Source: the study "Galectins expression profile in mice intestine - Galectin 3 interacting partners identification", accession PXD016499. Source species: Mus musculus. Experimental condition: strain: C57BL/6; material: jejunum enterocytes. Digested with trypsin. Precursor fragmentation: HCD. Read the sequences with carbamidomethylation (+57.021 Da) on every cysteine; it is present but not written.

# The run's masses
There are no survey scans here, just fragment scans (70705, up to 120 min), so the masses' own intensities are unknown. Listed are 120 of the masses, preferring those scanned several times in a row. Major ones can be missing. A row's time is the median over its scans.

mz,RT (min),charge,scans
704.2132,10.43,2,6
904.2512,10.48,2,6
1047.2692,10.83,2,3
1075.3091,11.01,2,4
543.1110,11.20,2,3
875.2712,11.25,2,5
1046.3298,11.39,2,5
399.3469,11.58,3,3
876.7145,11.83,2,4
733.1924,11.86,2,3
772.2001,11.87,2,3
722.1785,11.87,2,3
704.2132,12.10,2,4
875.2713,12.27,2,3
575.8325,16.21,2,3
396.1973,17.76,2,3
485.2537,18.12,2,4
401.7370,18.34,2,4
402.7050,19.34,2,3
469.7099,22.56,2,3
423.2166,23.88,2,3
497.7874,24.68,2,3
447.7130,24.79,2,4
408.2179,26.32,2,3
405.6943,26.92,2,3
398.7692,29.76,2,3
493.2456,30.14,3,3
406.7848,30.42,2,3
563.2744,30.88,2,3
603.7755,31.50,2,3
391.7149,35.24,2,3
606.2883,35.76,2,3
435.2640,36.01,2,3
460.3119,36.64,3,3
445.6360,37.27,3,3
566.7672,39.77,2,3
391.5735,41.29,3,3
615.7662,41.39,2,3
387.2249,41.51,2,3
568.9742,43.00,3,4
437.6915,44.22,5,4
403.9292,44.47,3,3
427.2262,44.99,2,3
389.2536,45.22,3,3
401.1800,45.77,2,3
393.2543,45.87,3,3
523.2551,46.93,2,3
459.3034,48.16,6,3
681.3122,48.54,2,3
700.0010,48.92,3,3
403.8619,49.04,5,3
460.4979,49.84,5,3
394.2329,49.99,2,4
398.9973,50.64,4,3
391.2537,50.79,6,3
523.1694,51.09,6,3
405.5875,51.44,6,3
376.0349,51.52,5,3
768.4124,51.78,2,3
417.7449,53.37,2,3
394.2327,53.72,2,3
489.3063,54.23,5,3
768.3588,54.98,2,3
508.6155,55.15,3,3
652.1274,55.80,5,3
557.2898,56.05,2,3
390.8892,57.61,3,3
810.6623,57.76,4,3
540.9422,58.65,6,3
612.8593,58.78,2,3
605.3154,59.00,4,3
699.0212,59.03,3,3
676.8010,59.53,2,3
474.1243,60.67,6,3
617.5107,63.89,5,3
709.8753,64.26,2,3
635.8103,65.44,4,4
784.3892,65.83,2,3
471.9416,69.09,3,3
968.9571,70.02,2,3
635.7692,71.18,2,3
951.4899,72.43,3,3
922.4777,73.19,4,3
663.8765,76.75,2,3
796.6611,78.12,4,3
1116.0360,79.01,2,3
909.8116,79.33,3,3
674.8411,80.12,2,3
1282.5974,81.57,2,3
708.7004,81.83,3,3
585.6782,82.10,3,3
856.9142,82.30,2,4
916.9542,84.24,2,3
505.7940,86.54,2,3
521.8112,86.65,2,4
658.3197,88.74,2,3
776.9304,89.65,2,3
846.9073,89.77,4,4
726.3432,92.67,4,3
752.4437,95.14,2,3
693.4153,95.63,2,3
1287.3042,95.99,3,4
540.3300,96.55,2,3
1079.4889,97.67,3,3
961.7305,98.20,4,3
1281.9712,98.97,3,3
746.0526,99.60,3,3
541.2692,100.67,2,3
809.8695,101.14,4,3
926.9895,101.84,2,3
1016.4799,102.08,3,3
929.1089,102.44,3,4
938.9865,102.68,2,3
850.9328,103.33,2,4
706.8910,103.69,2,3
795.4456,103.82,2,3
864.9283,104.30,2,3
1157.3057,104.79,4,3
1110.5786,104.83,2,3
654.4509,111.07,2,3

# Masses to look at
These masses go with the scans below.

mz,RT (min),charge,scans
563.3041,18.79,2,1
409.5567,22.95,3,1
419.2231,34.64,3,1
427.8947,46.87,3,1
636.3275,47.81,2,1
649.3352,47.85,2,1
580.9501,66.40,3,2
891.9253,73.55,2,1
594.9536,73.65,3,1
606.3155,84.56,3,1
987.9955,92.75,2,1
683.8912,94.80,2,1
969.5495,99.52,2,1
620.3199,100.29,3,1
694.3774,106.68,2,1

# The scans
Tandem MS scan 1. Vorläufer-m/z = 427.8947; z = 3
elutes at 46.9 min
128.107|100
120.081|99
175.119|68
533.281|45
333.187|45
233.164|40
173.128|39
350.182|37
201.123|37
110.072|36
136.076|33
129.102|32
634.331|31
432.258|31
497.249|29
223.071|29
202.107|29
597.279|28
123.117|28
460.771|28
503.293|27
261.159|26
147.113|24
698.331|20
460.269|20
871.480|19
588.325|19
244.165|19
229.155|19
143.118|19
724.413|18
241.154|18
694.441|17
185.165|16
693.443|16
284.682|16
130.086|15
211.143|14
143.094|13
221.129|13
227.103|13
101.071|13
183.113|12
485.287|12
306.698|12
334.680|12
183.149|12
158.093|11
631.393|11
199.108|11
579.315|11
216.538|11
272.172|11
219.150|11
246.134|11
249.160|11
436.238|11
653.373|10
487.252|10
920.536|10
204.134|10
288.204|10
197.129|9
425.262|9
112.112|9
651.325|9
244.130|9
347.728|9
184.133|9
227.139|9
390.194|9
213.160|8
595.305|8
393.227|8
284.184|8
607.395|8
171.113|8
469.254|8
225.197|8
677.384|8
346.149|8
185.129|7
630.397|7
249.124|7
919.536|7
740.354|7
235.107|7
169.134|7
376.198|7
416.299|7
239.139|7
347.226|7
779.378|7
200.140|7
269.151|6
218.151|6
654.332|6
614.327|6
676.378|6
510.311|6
Proposed peptides:
- (+26)-SVHFPGQAVGTR, probability 75%
Fragment ions: 175.119 [y1]; 333.187 [y3]; 432.258 [y4]; 503.293 [y5]; 350.182 [b3]; 497.249 [b4]; 651.325 [b6]; 779.378 [b7]; 390.194 [b7^2]; 158.093 [y1-NH3]; 485.287 [y5-H2O]; 614.327 [y6-NH3]; 185.129 [a2]; 469.254 [a4]; 101.071 [Imm-Q]; 110.072 [Imm-H]; 120.081 [Imm-F]

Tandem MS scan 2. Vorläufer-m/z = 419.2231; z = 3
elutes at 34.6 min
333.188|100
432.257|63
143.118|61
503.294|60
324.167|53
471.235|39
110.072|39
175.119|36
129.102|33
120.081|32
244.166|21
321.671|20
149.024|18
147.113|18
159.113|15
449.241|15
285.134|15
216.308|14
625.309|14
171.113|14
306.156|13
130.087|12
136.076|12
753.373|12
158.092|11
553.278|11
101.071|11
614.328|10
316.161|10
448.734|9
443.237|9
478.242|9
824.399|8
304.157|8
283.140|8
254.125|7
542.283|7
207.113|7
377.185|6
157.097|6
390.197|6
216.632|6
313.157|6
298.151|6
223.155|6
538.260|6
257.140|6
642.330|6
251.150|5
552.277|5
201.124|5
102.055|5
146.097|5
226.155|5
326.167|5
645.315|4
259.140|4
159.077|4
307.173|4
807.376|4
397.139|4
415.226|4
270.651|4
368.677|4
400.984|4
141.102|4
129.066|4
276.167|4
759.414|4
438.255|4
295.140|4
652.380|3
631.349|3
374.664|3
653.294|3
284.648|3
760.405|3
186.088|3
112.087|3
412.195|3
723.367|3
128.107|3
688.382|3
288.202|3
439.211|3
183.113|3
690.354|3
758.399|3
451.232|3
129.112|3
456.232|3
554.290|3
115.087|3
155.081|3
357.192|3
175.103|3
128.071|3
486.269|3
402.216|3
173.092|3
Proposed peptides:
- SVHFPGQAVGTR, probability 99%
Fragment ions: 175.119 [y1]; 276.167 [y2]; 333.188 [y3]; 432.257 [y4]; 216.632 [y4^2]; 503.294 [y5]; 631.349 [y6]; 357.192 [y10^3]; 324.167 [b3]; 471.235 [b4]; 284.648 [b5^2]; 625.309 [b6]; 313.157 [b6^2]; 753.373 [b7]; 377.185 [b7^2]; 824.399 [b8]; 158.092 [y1-NH3]; 259.140 [y2-NH3]; 316.161 [y3-NH3]; 415.226 [y4-NH3]; 486.269 [y5-NH3]; 614.328 [y6-NH3]; 307.173 [y6-H2O^2]; 306.156 [b3-H2O]; 304.157 [b6-H2O^2]; 368.677 [b7-NH3^2]; 807.376 [b8-NH3]; 159.113 [a2]; 443.237 [a4]; 129.102 [int VG-CO]; 143.118 [int AV-CO]; 155.081 [int PG]; 157.097 [int VG]; 159.077 [int GT]; 171.113 [int AV]; 186.088 [int GQ]; 257.140 [int HF-CO]; 283.140 [int PGQ]; 285.134 [int HF]; 439.211 [int HFPG]; 101.071 [Imm-Q]; 110.072 [Imm-H]; 112.087 [Imm-R-NH3]; 120.081 [Imm-F]; 129.112 [Imm-R]

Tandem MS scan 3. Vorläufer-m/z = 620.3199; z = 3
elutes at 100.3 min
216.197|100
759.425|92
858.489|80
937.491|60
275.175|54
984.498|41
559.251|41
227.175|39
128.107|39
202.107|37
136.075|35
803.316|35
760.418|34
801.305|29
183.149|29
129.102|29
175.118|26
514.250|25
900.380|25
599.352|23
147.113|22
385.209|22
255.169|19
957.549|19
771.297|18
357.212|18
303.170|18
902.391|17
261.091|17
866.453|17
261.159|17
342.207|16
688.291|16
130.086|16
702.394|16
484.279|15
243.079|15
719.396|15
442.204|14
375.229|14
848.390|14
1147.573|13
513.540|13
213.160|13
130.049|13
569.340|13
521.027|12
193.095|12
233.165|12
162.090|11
Proposed peptides:
- (ac)-MSINAEDVVVGDLVEVK, probability 85%
Fragment ions: 147.113 [y1]; 375.229 [y3]; 702.394 [y6]; 759.425 [y7]; 858.489 [y8]; 957.549 [y9]; 261.091 [b2]; 559.251 [b5]; 688.291 [b6]; 803.316 [b7]; 902.391 [b8]; 129.102 [y1-H2O]; 130.086 [y1-NH3]; 357.212 [y3-H2O]; 243.079 [b2-H2O]; 385.209 [int VGDL]

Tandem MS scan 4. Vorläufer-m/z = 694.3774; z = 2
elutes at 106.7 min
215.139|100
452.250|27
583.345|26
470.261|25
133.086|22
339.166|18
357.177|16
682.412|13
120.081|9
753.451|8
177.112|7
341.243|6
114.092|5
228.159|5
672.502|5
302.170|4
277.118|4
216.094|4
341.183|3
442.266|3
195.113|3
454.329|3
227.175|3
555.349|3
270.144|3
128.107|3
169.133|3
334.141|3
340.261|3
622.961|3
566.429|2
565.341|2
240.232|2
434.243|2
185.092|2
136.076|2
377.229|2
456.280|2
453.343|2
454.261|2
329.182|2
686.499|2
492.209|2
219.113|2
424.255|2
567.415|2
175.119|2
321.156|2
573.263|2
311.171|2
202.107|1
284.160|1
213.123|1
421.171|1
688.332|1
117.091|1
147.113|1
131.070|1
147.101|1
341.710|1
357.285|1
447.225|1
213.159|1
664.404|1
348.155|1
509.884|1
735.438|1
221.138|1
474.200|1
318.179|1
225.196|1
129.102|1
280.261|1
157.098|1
Proposed peptides:
- (ac)-LGGSLIVAFEGSPV, probability 90%
Fragment ions: 215.139 [y2]; 302.170 [y3]; 213.123 [b2]; 270.144 [b3]; 357.177 [b4]; 470.261 [b5]; 583.345 [b6]; 682.412 [b7]; 753.451 [b8]; 284.160 [y3-H2O]; 341.183 [y4-H2O]; 688.332 [y7-H2O]; 195.113 [b2-H2O]; 339.166 [b4-H2O]; 452.250 [b5-H2O]; 664.404 [b7-H2O]; 735.438 [b8-H2O]; 128.107 [a1]; 329.182 [a4]; 442.266 [a5]; 555.349 [a6]; 157.098 [int SP-CO]; 185.092 [int SP]; 213.159 [int IV]; 219.113 [int AF]; 227.175 [int LI]; 277.118 [int FE]; 318.179 [int VAF]; 334.141 [int FEG]; 348.155 [int AFE]; 421.171 [int FEGS]; 447.225 [int VAFE]; 120.081 [Imm-F]

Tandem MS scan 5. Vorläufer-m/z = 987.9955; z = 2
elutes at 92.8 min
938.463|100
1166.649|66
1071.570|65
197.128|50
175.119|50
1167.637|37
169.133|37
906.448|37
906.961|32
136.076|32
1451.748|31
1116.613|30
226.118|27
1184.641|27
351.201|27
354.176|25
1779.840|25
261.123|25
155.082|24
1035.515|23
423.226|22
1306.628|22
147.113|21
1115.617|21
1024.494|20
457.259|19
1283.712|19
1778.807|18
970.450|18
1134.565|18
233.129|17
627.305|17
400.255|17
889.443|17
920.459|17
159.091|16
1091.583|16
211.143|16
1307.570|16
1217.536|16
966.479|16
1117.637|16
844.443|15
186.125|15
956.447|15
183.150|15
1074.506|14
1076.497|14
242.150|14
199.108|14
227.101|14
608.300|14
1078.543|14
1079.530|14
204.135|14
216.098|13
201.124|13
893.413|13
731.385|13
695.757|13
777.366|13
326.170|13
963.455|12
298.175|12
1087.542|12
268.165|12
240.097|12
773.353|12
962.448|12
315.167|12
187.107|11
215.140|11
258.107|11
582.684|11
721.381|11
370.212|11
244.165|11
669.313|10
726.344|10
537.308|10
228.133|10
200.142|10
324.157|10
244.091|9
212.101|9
Proposed peptides:
- VPPEVM(ox)TAVDQALQEFGK, probability 99%
Fragment ions: 147.113 [y1]; 204.135 [y2]; 351.201 [y3]; 608.300 [y5]; 721.381 [y6]; 1035.515 [y9]; 1134.565 [y10]; 938.463 [y17^2]; 197.128 [b2]; 423.226 [b4]; 186.125 [y2-H2O]; 187.107 [y2-NH3]; 169.133 [a2]; 324.157 [int PPE]; 326.170 [int PEV]

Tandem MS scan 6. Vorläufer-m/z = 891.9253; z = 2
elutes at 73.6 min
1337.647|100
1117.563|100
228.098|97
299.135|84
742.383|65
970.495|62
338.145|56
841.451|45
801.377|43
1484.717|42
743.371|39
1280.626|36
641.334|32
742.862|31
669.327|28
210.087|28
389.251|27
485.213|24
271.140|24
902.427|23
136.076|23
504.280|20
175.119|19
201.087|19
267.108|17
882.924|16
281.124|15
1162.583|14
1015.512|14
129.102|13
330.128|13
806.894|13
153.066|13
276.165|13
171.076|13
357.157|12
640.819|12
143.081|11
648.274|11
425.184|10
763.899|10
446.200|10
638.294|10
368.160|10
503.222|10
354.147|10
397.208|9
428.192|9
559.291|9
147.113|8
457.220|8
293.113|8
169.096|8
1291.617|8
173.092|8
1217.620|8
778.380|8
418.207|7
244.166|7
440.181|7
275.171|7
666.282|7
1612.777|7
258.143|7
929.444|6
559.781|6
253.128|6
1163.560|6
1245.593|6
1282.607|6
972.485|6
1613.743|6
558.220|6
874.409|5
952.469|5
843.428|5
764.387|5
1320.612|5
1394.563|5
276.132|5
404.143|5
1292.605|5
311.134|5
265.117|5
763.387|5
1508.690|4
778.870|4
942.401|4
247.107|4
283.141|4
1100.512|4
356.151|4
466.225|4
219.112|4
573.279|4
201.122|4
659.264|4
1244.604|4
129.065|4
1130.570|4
Proposed peptides:
- (ac)-GAGAFGYFEVTHDITR, probability 50%
Fragment ions: 175.119 [y1]; 276.165 [y2]; 389.251 [y3]; 504.280 [y4]; 641.334 [y5]; 742.383 [y6]; 841.451 [y7]; 970.495 [y8]; 1117.563 [y9]; 559.291 [y9^2]; 1280.626 [y10]; 640.819 [y10^2]; 1337.647 [y11]; 669.327 [y11^2]; 1484.717 [y12]; 742.862 [y12^2]; 778.380 [y13^2]; 1612.777 [y14]; 806.894 [y14^2]; 171.076 [b2]; 228.098 [b3]; 299.135 [b4]; 446.200 [b5]; 503.222 [b6]; 666.282 [b7]; 942.401 [b9]; 1320.612 [y11-NH3]; 153.066 [b2-H2O]; 210.087 [b3-H2O]; 281.124 [b4-H2O]; 428.192 [b5-H2O]; 485.213 [b6-H2O]; 648.274 [b7-H2O]; 143.081 [a2]; 271.140 [a4]; 418.207 [a5]; 638.294 [a7]; 882.924 [precursor-H2O^2]; 129.065 [int AG]; 201.122 [int VT]; 219.112 [int AF]; 276.132 [int GAF]; 368.160 [int FGY]; 440.181 [int YFE]; 136.076 [Imm-Y]; 743.371 [y12^2 13C]

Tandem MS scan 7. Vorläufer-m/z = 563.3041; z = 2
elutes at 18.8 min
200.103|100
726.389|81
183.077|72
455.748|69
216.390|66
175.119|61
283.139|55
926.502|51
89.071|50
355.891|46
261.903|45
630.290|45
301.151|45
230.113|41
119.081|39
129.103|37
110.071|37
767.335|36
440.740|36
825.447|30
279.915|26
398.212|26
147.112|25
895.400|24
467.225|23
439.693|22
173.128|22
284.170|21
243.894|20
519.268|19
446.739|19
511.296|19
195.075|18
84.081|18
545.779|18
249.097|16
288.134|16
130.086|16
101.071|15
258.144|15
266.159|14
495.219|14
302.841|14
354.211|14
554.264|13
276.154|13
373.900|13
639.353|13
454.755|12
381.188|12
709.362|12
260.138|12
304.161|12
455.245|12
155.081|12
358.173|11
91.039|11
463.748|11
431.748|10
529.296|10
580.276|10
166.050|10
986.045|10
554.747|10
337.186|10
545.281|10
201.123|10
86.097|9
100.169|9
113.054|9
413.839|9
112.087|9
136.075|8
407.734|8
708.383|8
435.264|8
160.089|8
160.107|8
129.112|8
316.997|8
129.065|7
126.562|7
Proposed peptides:
- AQTVSQINHK, probability 99%
Fragment ions: 147.112 [y1]; 284.170 [y2]; 398.212 [y3]; 511.296 [y4]; 639.353 [y5]; 726.389 [y6]; 825.447 [y7]; 926.502 [y8]; 463.748 [y8^2]; 200.103 [b2]; 301.151 [b3]; 129.103 [y1-H2O]; 130.086 [y1-NH3]; 266.159 [y2-H2O]; 381.188 [y3-NH3]; 708.383 [y6-H2O]; 709.362 [y6-NH3]; 454.755 [y8-H2O^2]; 455.245 [y8-NH3^2]; 519.268 [y9-NH3^2]; 183.077 [b2-NH3]; 283.139 [b3-H2O]; 84.081 [Imm-K-NH3]; 86.097 [Imm-L/I]; 101.071 [Imm-Q]; 110.071 [Imm-H]

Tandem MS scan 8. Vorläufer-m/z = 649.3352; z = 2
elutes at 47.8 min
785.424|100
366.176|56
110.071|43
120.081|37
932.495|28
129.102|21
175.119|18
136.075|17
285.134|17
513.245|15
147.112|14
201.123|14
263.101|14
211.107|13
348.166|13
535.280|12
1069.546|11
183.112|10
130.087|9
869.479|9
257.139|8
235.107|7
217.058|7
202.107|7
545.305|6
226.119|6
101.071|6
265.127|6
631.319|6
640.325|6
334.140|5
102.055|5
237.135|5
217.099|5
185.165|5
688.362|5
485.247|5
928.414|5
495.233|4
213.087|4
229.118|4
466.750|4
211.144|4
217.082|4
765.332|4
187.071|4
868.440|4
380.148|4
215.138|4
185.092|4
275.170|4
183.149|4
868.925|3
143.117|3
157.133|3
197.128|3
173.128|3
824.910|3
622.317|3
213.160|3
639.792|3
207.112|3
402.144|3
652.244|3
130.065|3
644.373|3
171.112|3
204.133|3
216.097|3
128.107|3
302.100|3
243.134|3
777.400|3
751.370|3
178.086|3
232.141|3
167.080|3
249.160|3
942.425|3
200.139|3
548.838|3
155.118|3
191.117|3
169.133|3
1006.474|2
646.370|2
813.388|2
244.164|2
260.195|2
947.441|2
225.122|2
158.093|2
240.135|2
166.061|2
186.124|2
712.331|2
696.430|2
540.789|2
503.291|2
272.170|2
Against scan 2, this peptide measures about 42.01 Da heavier. The peaks in common include that scan's y1 and y5. Shifted by that mass: that scan's b3 to 366.176, b4 to 513.245.
Proposed peptides:
- (ac)-SVHFPGQAVGTR, probability 75%
Fragment ions: 175.119 [y1]; 503.291 [y5]; 785.424 [y8]; 932.495 [y9]; 466.750 [y9^2]; 1069.546 [y10]; 535.280 [y10^2]; 229.118 [b2]; 366.176 [b3]; 513.245 [b4]; 158.093 [y1-NH3]; 211.107 [b2-H2O]; 348.166 [b3-H2O]; 495.233 [b4-H2O]; 102.055 [a1]; 201.123 [a2]; 485.247 [a4]; 640.325 [precursor-H2O^2]; 143.117 [int AV-CO]; 171.112 [int AV]; 237.135 [int VH]; 257.139 [int HF-CO]; 285.134 [int HF]; 101.071 [Imm-Q]; 110.071 [Imm-H]; 120.081 [Imm-F]

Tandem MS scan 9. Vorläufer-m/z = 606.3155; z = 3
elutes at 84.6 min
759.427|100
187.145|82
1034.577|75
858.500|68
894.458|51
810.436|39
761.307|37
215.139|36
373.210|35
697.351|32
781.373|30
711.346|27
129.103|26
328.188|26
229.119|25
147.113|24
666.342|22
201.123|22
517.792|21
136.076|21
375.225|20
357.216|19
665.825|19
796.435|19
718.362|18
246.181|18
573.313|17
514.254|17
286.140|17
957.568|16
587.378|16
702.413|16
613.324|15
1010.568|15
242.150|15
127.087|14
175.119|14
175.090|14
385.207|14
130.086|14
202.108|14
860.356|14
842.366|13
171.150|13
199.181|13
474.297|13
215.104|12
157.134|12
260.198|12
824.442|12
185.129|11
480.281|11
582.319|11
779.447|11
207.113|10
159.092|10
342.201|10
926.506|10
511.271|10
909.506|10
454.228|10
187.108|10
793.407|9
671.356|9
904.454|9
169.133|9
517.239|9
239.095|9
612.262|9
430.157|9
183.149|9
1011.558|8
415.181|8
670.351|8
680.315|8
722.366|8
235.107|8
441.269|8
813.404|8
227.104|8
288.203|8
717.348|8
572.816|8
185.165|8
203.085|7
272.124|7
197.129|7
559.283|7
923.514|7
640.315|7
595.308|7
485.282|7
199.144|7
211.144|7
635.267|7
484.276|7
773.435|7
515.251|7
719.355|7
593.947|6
Against scan 3, this peptide measures about 42.01 Da lighter. Recurring here: that scan's y1, y3, y7, y8 and y9. Moved by the same mass: that scan's b5 to 517.239, b7 to 761.307.
Proposed peptides:
- MSINAEDVVVGDLVEVK, probability 99%
Fragment ions: 147.113 [y1]; 246.181 [y2]; 375.225 [y3]; 474.297 [y4]; 587.378 [y5]; 702.413 [y6]; 759.427 [y7]; 858.500 [y8]; 957.568 [y9]; 517.239 [b5]; 761.307 [b7]; 129.103 [y1-H2O]; 130.086 [y1-NH3]; 357.216 [y3-H2O]; 842.366 [b8-H2O]; 272.124 [int VGD]; 286.140 [int GDL]; 328.188 [int DLV]; 342.201 [int LVE]; 385.207 [int VGDL]; 415.181 [int AEDV]; 430.157 [int NAED]; 441.269 [int LVEV]
Likely interfering peptide: DLKPENLILDADGYLK, 3+, precursor 606.33. Ions: 229.119 [b2]; 260.198 [y2]; 480.281 [y4]; 595.308 [y5]; 697.351 [b6]; 781.373 [y7]; 810.436 [b7]; 894.458 [y8]

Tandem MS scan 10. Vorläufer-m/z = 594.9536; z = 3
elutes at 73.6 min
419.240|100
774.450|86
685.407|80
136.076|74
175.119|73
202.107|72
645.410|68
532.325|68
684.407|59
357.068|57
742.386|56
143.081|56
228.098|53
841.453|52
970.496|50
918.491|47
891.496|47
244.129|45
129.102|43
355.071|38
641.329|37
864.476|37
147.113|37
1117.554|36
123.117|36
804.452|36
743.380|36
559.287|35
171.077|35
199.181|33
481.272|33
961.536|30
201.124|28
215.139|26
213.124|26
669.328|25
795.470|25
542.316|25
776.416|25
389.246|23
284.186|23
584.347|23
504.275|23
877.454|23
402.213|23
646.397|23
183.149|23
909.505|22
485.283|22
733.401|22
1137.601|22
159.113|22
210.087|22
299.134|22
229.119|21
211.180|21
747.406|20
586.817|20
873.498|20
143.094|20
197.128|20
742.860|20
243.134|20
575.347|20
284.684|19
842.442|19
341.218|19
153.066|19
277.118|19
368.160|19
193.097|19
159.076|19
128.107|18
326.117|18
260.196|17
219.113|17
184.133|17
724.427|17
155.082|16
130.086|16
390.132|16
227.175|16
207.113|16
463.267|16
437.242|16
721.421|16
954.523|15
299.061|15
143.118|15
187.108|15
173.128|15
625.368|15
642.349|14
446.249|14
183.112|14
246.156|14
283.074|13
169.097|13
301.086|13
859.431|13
Proposed peptides:
- (ac)-GAGAFGYFEVTHDITR, probability 80%
Fragment ions: 175.119 [y1]; 389.246 [y3]; 504.275 [y4]; 641.329 [y5]; 742.386 [y6]; 841.453 [y7]; 970.496 [y8]; 1117.554 [y9]; 559.287 [y9^2]; 669.328 [y11^2]; 742.860 [y12^2]; 171.077 [b2]; 228.098 [b3]; 299.134 [b4]; 244.129 [y4-NH3^2]; 153.066 [b2-H2O]; 210.087 [b3-H2O]; 143.081 [a2]; 368.160 [int FGY]; 136.076 [Imm-Y]

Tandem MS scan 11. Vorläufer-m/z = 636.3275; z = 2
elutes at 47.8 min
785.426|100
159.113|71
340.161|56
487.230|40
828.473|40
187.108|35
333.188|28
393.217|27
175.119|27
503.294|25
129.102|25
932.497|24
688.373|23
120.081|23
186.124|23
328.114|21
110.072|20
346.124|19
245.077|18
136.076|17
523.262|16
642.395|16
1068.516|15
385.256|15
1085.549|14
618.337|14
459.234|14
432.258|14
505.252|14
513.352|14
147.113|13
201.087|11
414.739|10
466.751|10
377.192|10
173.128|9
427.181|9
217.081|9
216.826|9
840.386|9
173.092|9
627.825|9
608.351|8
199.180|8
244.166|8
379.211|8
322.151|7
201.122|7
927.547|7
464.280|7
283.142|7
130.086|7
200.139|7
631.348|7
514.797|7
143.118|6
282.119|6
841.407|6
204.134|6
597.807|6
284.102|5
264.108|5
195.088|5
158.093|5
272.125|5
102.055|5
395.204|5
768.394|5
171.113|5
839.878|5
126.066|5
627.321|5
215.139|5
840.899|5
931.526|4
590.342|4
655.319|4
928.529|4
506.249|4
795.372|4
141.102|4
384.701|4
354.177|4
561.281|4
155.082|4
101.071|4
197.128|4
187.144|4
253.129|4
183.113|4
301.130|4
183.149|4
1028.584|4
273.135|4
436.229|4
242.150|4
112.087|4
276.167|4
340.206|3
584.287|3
Against scan 2, this peptide measures about 15.99 Da heavier. The peaks in common include scan 2's y1, y2, y3, y4, y5 and y6. Shifted by that mass: scan 2's b3 to 340.161, b4 to 487.230.
Proposed peptides:
- SVH(ox)FPGQAVGTR, probability 90%
Fragment ions: 175.119 [y1]; 276.167 [y2]; 333.188 [y3]; 432.258 [y4]; 503.294 [y5]; 631.348 [y6]; 688.373 [y7]; 785.426 [y8]; 393.217 [y8^2]; 932.497 [y9]; 466.751 [y9^2]; 1085.549 [y10]; 187.108 [b2]; 340.161 [b3]; 487.230 [b4]; 584.287 [b5]; 158.093 [y1-NH3]; 768.394 [y8-NH3]; 384.701 [y8-NH3^2]; 1068.516 [y10-NH3]; 322.151 [b3-H2O]; 159.113 [a2]; 459.234 [a4]; 627.321 [precursor-H2O^2]; 143.118 [int AV-CO]; 155.082 [int PG]; 171.113 [int AV]; 253.129 [int VH(ox)]; 273.135 [int H(ox)F-CO]; 283.142 [int PGQ]; 301.130 [int H(ox)F]; 354.177 [int PGQA]; 101.071 [Imm-Q]; 110.072 [Imm-H]; 112.087 [Imm-R-NH3]; 120.081 [Imm-F]

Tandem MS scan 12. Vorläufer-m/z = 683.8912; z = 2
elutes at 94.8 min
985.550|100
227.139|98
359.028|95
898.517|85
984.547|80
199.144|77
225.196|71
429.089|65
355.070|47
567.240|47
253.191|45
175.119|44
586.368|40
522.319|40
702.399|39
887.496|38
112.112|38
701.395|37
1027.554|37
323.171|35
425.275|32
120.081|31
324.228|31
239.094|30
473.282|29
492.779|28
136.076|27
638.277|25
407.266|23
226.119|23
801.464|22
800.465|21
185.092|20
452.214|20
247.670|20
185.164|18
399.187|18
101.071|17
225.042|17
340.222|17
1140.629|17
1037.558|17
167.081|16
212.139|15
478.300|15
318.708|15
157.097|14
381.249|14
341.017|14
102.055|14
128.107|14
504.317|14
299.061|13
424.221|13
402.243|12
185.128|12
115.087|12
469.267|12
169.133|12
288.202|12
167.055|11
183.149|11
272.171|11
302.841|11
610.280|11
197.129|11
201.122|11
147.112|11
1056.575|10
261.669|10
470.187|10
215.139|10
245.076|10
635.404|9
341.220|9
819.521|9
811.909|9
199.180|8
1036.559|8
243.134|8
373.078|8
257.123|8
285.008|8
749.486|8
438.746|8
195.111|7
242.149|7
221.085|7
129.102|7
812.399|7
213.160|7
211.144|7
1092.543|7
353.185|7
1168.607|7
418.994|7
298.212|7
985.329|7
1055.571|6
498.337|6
Proposed peptides:
- (+26)-SLIEPVSMIVPR, probability 80%
Fragment ions: 175.119 [y1]; 272.171 [y2]; 702.399 [y6]; 801.464 [y7]; 898.517 [y8]; 1027.554 [y9]; 1140.629 [y10]; 227.139 [b2]; 340.222 [b3]; 469.267 [b4]; 199.144 [a2]; 102.055 [Imm-E]

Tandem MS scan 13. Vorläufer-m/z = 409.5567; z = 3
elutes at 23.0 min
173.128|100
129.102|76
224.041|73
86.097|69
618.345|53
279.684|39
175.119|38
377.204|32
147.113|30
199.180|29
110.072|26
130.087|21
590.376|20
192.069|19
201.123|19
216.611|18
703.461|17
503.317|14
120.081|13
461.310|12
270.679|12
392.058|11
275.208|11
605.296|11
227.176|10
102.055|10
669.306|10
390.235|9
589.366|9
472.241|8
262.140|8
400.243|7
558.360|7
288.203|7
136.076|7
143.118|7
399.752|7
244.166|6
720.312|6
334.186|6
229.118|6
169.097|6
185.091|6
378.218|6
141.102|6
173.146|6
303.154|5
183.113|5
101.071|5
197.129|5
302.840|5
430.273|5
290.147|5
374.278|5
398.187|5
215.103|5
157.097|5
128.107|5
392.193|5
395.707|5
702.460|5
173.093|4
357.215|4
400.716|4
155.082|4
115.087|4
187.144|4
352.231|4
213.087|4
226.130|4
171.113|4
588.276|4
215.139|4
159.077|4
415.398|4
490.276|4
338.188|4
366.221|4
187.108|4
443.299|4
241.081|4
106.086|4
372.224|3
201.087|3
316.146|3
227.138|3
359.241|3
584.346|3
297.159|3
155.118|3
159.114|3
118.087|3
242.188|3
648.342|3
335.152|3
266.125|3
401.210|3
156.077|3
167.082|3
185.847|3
Proposed peptides:
- M(ox)LHVGDPSVKK, probability 99%
Fragment ions: 147.113 [y1]; 275.208 [y2]; 374.278 [y3]; 461.310 [y4]; 558.360 [y5]; 279.684 [y5^2]; 398.187 [b3]; 669.306 [b6]; 335.152 [b6^2]; 129.102 [y1-H2O]; 130.087 [y1-NH3]; 443.299 [y4-H2O]; 270.679 [y5-H2O^2]; 197.129 [b2-CH4SO]; 334.186 [b3-CH4SO]; 490.276 [b5-CH4SO]; 86.097 [Imm-L/I]; 110.072 [Imm-H]

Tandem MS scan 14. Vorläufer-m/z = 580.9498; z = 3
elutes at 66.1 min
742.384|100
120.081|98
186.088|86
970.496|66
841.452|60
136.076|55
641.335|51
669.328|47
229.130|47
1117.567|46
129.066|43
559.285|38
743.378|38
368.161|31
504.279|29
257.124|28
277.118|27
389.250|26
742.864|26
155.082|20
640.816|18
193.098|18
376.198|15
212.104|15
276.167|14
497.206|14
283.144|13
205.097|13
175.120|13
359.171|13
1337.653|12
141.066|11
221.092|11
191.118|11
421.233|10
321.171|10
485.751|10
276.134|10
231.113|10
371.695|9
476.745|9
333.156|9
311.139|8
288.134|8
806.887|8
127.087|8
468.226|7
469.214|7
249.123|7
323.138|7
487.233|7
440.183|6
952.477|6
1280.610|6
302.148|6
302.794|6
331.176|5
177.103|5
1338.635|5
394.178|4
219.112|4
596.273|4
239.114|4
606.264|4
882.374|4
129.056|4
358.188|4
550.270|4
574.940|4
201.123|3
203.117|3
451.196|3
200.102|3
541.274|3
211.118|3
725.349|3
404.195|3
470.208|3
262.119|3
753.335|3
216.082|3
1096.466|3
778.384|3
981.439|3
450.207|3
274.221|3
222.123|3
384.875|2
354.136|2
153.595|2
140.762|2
Proposed peptides:
- GAGAFGYFEVTHDITR, probability 99%
Fragment ions: 175.120 [y1]; 276.167 [y2]; 389.250 [y3]; 504.279 [y4]; 641.335 [y5]; 321.171 [y5^2]; 742.384 [y6]; 371.695 [y6^2]; 841.452 [y7]; 421.233 [y7^2]; 970.496 [y8]; 485.751 [y8^2]; 1117.567 [y9]; 559.285 [y9^2]; 1280.610 [y10]; 640.816 [y10^2]; 1337.653 [y11]; 669.328 [y11^2]; 742.864 [y12^2]; 778.384 [y13^2]; 806.887 [y14^2]; 129.066 [b2]; 186.088 [b3]; 257.124 [b4]; 404.195 [b5]; 725.349 [y6-NH3]; 952.477 [y8-H2O]; 476.745 [y8-H2O^2]; 239.114 [b4-H2O]; 606.264 [b7-H2O]; 753.335 [b8-H2O]; 882.374 [b9-H2O]; 981.439 [b10-H2O]; 229.130 [a4]; 376.198 [a5]; 574.940 [precursor-H2O^3]; 177.103 [int FG-CO]; 191.118 [int AF-CO]; 193.098 [int GY-CO]; 200.102 [int AGA]; 201.123 [int VT]; 205.097 [int FG]; 219.112 [int AF]; 221.092 [int GY]; 249.123 [int FE-CO]; 276.134 [int GAF]; 277.118 [int FE]; 283.144 [int YF-CO]; 311.139 [int YF]; 333.156 [int GAFG]; 368.161 [int FGY]; 440.183 [int YFE]; 497.206 [int GYFE]; 120.081 [Imm-F]; 136.076 [Imm-Y]

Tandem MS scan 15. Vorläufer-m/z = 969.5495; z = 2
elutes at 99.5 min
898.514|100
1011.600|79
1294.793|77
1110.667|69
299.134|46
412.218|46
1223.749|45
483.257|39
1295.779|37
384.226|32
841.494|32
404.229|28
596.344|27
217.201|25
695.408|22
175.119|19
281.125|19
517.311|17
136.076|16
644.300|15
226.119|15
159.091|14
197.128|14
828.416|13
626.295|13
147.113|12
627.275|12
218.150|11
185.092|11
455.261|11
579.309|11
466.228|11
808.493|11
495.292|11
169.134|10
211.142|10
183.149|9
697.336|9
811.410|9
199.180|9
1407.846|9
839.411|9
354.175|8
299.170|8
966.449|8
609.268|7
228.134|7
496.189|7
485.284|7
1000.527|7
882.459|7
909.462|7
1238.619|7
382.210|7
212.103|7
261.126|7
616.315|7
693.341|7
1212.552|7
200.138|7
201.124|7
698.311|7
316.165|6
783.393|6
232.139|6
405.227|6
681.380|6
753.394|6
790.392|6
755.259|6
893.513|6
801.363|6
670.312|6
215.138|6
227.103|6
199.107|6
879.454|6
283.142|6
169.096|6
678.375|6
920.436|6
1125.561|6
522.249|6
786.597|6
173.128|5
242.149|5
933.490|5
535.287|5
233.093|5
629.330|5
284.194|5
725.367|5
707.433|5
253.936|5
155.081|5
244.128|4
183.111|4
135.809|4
Proposed peptides:
- MTPSNIAIVLGPNLLWAK, probability 99%
Fragment ions: 147.113 [y1]; 218.150 [y2]; 404.229 [y3]; 517.311 [y4]; 841.494 [y7]; 898.514 [y8]; 1011.600 [y9]; 1110.667 [y10]; 1223.749 [y11]; 1294.793 [y12]; 233.093 [b2]; 644.300 [b6]; 828.416 [b8]; 200.138 [y2-H2O]; 201.124 [y2-NH3]; 626.295 [b6-H2O]; 627.275 [b6-NH3]; 697.336 [b7-H2O]; 698.311 [b7-NH3]; 811.410 [b8-NH3]; 616.315 [a6]; 155.081 [int GP]; 185.092 [int PS]; 199.107 [int TP]; 212.103 [int PN]; 228.134 [int NI]; 281.125 [int PSN-H2O]; 299.134 [int PSN]; 299.170 [int NIA]; 382.210 [int LGPN]; 412.218 [int PSNI]; 483.257 [int PSNIA]; 159.091 [Imm-W]

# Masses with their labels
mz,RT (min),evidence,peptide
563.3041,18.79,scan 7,AQTVSQINHK
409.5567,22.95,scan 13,M(ox)LHVGDPSVKK
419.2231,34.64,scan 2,SVHFPGQAVGTR
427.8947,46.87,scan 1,(+26)-SVHFPGQAVGTR (uncertain)
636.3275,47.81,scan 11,SVH(ox)FPGQAVGTR
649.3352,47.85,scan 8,(ac)-SVHFPGQAVGTR (uncertain)
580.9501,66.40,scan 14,GAGAFGYFEVTHDITR
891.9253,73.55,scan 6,(ac)-GAGAFGYFEVTHDITR (only a guess)
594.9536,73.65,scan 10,(ac)-GAGAFGYFEVTHDITR (uncertain)
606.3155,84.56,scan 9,MSINAEDVVVGDLVEVK
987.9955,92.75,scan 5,VPPEVM(ox)TAVDQALQEFGK
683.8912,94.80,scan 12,(+26)-SLIEPVSMIVPR (uncertain)
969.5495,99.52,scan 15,MTPSNIAIVLGPNLLWAK
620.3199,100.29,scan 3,(ac)-MSINAEDVVVGDLVEVK
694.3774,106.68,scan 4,(ac)-LGGSLIVAFEGSPV